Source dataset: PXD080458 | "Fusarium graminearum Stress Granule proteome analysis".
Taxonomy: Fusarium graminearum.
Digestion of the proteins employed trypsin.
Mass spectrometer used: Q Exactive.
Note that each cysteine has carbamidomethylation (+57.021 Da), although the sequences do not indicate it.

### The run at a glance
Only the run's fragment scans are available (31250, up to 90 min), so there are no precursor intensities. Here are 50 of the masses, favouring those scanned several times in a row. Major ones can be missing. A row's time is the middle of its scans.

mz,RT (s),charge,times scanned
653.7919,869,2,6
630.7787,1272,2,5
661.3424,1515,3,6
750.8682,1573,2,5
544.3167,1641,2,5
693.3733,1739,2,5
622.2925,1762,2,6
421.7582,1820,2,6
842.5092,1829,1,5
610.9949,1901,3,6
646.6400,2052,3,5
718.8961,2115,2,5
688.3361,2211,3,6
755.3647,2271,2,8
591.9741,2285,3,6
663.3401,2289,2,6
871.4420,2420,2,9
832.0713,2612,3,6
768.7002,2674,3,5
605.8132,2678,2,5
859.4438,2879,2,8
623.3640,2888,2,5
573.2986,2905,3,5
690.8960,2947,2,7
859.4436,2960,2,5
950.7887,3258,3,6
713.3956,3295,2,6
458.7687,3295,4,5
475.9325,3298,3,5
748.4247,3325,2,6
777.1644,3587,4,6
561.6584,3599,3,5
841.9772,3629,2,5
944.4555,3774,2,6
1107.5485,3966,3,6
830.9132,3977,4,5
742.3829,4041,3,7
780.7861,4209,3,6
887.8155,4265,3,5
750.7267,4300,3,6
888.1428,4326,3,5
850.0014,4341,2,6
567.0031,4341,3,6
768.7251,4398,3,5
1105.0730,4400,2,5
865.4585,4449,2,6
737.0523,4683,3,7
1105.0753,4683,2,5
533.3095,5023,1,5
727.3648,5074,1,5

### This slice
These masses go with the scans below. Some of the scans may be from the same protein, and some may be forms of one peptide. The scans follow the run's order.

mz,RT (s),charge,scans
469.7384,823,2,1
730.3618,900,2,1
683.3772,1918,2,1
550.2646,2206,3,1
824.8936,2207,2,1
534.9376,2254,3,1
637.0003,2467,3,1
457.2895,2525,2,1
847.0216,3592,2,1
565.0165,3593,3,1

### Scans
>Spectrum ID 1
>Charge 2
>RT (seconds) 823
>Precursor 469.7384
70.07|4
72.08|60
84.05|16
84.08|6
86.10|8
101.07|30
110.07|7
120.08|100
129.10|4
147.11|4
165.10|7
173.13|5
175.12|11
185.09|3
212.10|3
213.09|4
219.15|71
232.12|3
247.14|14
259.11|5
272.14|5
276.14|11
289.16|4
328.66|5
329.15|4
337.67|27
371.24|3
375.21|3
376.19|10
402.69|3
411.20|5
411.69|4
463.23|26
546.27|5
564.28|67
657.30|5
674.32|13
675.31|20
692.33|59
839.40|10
Annotated peaks: 72.08 (immonium V); 84.05 (immonium Q-NH3); 101.07 (immonium Q); 120.08 (immonium F); 175.12 (y1); 219.15 (a2); 232.12 (y4++); 247.14 (b2); 272.14 (y2-NH3); 276.14 (internal FQ); 289.16 (y2); 337.67 (y6-H2O++); 375.21 (b3); 376.19 (y3); 411.20 (y7-H2O++); 411.69 (y7-NH3++); 463.23 (y4); 564.28 (y5); 674.32 (y6-H2O); 675.31 (y6-NH3); 692.33 (y6); 839.40 (y7)
Peptide matches: {"VFQTSSNR": "almost certain"}

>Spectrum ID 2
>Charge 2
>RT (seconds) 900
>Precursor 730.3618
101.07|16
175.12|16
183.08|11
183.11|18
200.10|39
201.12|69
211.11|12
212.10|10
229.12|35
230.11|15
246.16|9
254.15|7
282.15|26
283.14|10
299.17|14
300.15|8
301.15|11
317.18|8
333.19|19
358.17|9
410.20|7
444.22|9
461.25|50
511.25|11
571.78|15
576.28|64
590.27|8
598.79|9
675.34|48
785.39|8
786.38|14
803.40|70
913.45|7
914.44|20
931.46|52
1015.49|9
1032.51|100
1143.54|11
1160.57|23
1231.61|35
Annotated peaks: 101.07 (immonium Q); 175.12 (y1); 200.10 (internal AQ); 201.12 (a2); 211.11 (b2-H2O); 212.10 (internal QT-H2O); 229.12 (b2); 230.11 (internal QT); 246.16 (y2); 282.15 (b3-H2O); 283.14 (internal AQT-H2O); 299.17 (internal VAQ); 300.15 (b3); 301.15 (internal AQT); 333.19 (y3); 358.17 (internal QTQ); 410.20 (b4-H2O); 444.22 (y4-NH3); 461.25 (y4); 511.25 (b5-H2O); 571.78 (y10-H2O++); 576.28 (y5); 675.34 (y6); 786.38 (y7-NH3); 803.40 (y7); 913.45 (y8-H2O); 914.44 (y8-NH3); 931.46 (y8); 1015.49 (y9-NH3); 1032.51 (y9); 1143.54 (y10-NH3); 1160.57 (y10); 1231.61 (y11)
Peptide matches: {"EVAQTQQVDQSAR": "almost certain"}

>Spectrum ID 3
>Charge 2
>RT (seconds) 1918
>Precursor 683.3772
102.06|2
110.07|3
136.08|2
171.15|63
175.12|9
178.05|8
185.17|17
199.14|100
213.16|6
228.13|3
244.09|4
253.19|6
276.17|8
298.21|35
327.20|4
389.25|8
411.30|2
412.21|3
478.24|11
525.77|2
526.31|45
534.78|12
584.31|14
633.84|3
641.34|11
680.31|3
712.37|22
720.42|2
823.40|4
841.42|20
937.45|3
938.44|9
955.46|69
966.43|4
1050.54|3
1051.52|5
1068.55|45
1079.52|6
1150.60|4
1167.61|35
Annotated peaks: 102.06 (immonium E); 110.07 (immonium H); 171.15 (a2); 175.12 (y1); 185.17 (internal VI-CO); 199.14 (b2); 213.16 (internal VI); 228.13 (internal IN); 244.09 (internal NE); 276.17 (y2); 298.21 (b3); 327.20 (internal VIN); 389.25 (y3); 411.30 (b4); 412.21 (y7-H2O++); 478.24 (y8++); 525.77 (y9-H2O++); 526.31 (y4); 534.78 (y9++); 584.31 (y10++); 633.84 (y11++); 641.34 (y5); 712.37 (y6); 823.40 (y7-H2O); 841.42 (y7); 937.45 (y8-H2O); 938.44 (y8-NH3); 955.46 (y8); 1050.54 (y9-H2O); 1051.52 (y9-NH3); 1068.55 (y9); 1167.61 (y10)
Peptide matches: {"VVVINEADHLTR": "almost certain"}

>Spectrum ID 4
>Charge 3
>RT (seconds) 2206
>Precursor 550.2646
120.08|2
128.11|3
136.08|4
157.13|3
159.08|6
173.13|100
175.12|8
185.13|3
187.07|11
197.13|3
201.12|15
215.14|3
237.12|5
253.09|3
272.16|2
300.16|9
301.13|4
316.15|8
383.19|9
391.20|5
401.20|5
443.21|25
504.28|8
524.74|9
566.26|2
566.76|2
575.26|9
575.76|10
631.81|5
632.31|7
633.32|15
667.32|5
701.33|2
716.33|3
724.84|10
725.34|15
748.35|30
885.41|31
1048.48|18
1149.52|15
Annotated peaks: 136.08 (immonium Y); 157.13 (internal AL-CO); 159.08 (internal DA-CO); 173.13 (a2); 175.12 (y1); 185.13 (internal AL); 187.07 (internal DA); 197.13 (internal LT-H2O); 201.12 (b2); 215.14 (internal LT); 253.09 (internal HD); 300.16 (internal LDA); 301.13 (internal YH); 316.15 (b3); 391.20 (y3); 401.20 (internal DALT); 443.21 (y7++); 504.28 (y4); 524.74 (y8++); 566.26 (y9-H2O++); 566.76 (y9-H2O++ 13C); 575.26 (y9++); 575.76 (y9++ 13C); 631.81 (y10++); 632.31 (y10++ 13C); 633.32 (y5); 667.32 (y11++); 724.84 (y12++); 725.34 (y12++ 13C); 748.35 (y6); 885.41 (y7); 1048.48 (y8); 1149.52 (y9)
Peptide matches: {"SLDALTYHDELSER": "almost certain"}

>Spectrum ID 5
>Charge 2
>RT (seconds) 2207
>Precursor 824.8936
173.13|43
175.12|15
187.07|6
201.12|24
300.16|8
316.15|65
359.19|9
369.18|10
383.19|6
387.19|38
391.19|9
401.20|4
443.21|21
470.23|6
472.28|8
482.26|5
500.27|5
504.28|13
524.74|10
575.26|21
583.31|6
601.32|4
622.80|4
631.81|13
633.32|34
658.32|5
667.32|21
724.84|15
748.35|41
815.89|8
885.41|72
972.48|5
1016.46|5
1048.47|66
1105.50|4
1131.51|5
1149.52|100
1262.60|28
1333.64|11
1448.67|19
Same neutral mass as scan 4, in a different charge state and at about the same time. Shared peaks include that scan's y7++, y8, y8++, y9, y9++, y10++, y11++ and y12++.
Annotated peaks: 173.13 (a2); 175.12 (y1); 187.07 (internal DA); 201.12 (b2); 300.16 (internal LDA); 316.15 (b3); 359.19 (a4); 369.18 (b4-H2O); 387.19 (b4); 391.19 (y3); 401.20 (internal DALT); 443.21 (y7++); 472.28 (a5); 482.26 (b5-H2O); 500.27 (b5); 504.28 (y4); 524.74 (y8++); 575.26 (y9++); 583.31 (b6-H2O); 601.32 (b6); 622.80 (y10-H2O++); 631.81 (y10++); 633.32 (y5); 658.32 (y11-H2O++); 667.32 (y11++); 724.84 (y12++); 748.35 (y6); 815.89 (prec-H2O++); 885.41 (y7); 1016.46 (b9); 1048.47 (y8); 1131.51 (y9-H2O); 1149.52 (y9); 1262.60 (y10); 1333.64 (y11); 1448.67 (y12)
Peptide matches: {"SLDALTYHDELSER": "almost certain"}

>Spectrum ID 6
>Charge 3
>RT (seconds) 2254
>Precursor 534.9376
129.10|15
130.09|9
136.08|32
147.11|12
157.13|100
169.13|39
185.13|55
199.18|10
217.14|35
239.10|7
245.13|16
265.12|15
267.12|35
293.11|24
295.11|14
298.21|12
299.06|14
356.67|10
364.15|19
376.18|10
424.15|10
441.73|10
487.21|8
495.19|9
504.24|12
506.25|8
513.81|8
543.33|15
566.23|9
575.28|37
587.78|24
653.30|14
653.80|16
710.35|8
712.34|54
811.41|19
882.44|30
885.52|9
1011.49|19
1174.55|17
Annotated peaks: 129.10 (y1-H2O); 130.09 (y1-NH3); 136.08 (immonium Y); 147.11 (y1); 157.13 (a2); 185.13 (b2); 217.14 (internal LM-CO); 245.13 (internal LM); 265.12 (internal YE-CO); 267.12 (internal MY-CO); 293.11 (internal YE); 295.11 (internal MY); 298.21 (b3); 356.67 (y6++); 364.15 (internal YEA); 376.18 (y3); 424.15 (internal MYE); 441.73 (y8++); 487.21 (y4-NH3); 495.19 (internal MYEA); 504.24 (y4); 506.25 (y9++); 575.28 (y5); 587.78 (y10++); 653.30 (y11++); 653.80 (y11++ 13C); 712.34 (y6); 811.41 (y7); 882.44 (y8); 1011.49 (y9); 1174.55 (y10)
Peptide matches: {"ALLMYEAVHAQNDK": "almost certain"}

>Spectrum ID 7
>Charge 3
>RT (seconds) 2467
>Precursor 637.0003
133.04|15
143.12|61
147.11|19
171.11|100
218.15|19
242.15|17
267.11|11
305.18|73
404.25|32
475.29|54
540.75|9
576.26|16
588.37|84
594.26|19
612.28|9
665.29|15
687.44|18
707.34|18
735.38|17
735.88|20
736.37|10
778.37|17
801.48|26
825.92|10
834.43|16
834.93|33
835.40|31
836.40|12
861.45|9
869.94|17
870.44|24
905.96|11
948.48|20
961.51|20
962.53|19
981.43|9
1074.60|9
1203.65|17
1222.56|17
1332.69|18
Annotated peaks: 133.04 (immonium C(cam)); 143.12 (a2); 147.11 (y1); 171.11 (b2); 218.15 (y2); 242.15 (b3); 267.11 (internal HE); 305.18 (y3); 404.25 (y4); 475.29 (y5); 588.37 (y6); 594.26 (internal PTHEE); 687.44 (y7); 707.34 (internal PTHEEI); 735.38 (y13++); 735.88 (y13++ 13C); 801.48 (y8); 825.92 (y15-NH3++); 834.43 (y15++); 835.40 (b8); 869.94 (y16++); 870.44 (y16++ 13C); 948.48 (b9); 961.51 (y9); 1074.60 (y10); 1203.65 (y11); 1222.56 (b11); 1332.69 (y12)
Peptide matches: {"VAAPTHEEICNVLAVSAK": "almost certain"}

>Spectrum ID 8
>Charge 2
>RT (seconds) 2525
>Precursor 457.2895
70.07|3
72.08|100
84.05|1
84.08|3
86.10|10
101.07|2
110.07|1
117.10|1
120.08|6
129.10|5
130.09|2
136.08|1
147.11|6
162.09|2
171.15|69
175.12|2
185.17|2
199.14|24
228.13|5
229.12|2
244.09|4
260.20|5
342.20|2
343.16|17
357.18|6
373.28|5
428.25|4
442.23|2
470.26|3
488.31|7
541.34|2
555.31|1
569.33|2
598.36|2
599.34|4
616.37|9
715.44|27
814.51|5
Annotated peaks: 72.08 (immonium V); 84.05 (immonium Q-NH3); 84.08 (immonium K-NH3); 86.10 (immonium L/I); 101.07 (immonium Q); 129.10 (y1-H2O); 130.09 (y1-NH3); 147.11 (y1); 171.15 (a2); 199.14 (b2); 228.13 (internal VQ); 229.12 (internal DL); 244.09 (internal QD); 260.20 (y2); 342.20 (internal DLL); 343.16 (internal VQD); 357.18 (internal QDL); 373.28 (y3); 442.23 (internal VVQD); 470.26 (internal QDLL); 488.31 (y4); 598.36 (y5-H2O); 599.34 (y5-NH3); 616.37 (y5); 715.44 (y6); 814.51 (y7)
Peptide matches: {"VVVQDLLK": "almost certain"}

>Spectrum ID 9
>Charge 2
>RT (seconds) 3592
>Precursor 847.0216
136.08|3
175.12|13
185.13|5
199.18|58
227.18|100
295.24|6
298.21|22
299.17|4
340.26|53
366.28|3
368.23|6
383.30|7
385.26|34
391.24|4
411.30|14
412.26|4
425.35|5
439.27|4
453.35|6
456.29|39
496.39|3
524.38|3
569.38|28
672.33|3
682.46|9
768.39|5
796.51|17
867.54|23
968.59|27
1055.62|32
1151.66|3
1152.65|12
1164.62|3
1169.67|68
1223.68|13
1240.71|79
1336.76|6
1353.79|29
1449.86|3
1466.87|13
Annotated peaks: 175.12 (y1); 185.13 (internal LA); 199.18 (a2); 227.18 (b2); 298.21 (internal LLA); 299.17 (internal LAN); 340.26 (b3); 368.23 (y3-NH3); 385.26 (y3); 411.30 (internal ILLA); 412.26 (internal LLAN); 425.35 (a4); 439.27 (y4-NH3); 453.35 (b4); 456.29 (y4); 496.39 (a5); 524.38 (b5); 569.38 (y5); 682.46 (y6); 796.51 (y7); 867.54 (y8); 968.59 (y9); 1055.62 (y10); 1151.66 (y11-H2O); 1152.65 (y11-NH3); 1169.67 (y11); 1223.68 (y12-NH3); 1240.71 (y12); 1336.76 (y13-NH3); 1353.79 (y13); 1466.87 (y14)
Peptide matches: {"LILLANSTANIIAPIR": "almost certain"}

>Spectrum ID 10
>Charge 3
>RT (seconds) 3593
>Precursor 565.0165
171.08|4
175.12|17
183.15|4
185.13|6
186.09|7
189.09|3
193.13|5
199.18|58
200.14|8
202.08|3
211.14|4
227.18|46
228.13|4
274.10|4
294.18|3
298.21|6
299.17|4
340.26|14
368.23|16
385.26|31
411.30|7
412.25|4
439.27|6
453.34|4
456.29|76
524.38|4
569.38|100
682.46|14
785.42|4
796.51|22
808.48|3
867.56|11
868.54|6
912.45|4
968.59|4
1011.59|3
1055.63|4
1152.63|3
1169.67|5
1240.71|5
The same neutral mass as scan 9, in a different charge state and at about the same time. Shared peaks include scan 9's y4, y5, y6, y7, y9, y10, y11 and y12.
Annotated peaks: 171.08 (internal ST-H2O); 175.12 (y1); 183.15 (internal PI-CO); 185.13 (internal LA); 186.09 (internal AN); 189.09 (internal ST); 193.13 (y3++); 199.18 (a2); 200.14 (internal NI-CO); 202.08 (internal NS); 211.14 (internal PI); 227.18 (b2); 228.13 (internal NI); 298.21 (internal LLA); 299.17 (internal LAN); 340.26 (b3); 368.23 (y3-NH3); 385.26 (y3); 411.30 (internal ILLA); 412.25 (internal LLAN); 439.27 (y4-NH3); 453.34 (b4); 456.29 (y4); 524.38 (b5); 569.38 (y5); 682.46 (y6); 796.51 (y7); 968.59 (y9); 1011.59 (b10); 1055.63 (y10); 1152.63 (y11-NH3); 1169.67 (y11); 1240.71 (y12)
Peptide matches: {"LILLANSTANIIAPIR": "almost certain"}

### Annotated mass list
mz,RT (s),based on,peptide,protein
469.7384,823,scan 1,VFQTSSNR,Replication factor C subunit 5 (A0A2H3FDZ2)
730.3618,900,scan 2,EVAQTQQVDQSAR,Replication factor C subunit 5 (A0A2H3FDZ2)
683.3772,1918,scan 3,VVVINEADHLTR,Replication factor C subunit 5 (A0A2H3FDZ2)
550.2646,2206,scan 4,SLDALTYHDELSER,Replication factor C subunit 5 (A0A2H3FDZ2)
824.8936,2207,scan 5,SLDALTYHDELSER,Replication factor C subunit 5 (A0A2H3FDZ2)
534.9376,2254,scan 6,ALLMYEAVHAQNDK,Replication factor C subunit 5 (A0A2H3FDZ2)
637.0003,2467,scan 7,VAAPTHEEICNVLAVSAK,Replication factor C subunit 5 (A0A2H3FDZ2)
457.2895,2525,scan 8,VVVQDLLK,Replication factor C subunit 5 (A0A2H3FDZ2)
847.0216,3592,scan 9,LILLANSTANIIAPIR,Replication factor C subunit 5 (A0A2H3FDZ2)
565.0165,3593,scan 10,LILLANSTANIIAPIR,Replication factor C subunit 5 (A0A2H3FDZ2)

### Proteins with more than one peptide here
- Scans 1, 2, 3, 4, 5, 6, 7, 8, 9 and 10: 8 peptides of Replication factor C subunit 5 (FUG_LOCUS431687, A0A2H3FDZ2, Gibberella zeae). These scans cover residues 12-25, 73-80, 106-126, 131-142, 161-176, 184-201 and 226-239 of its 354 residues.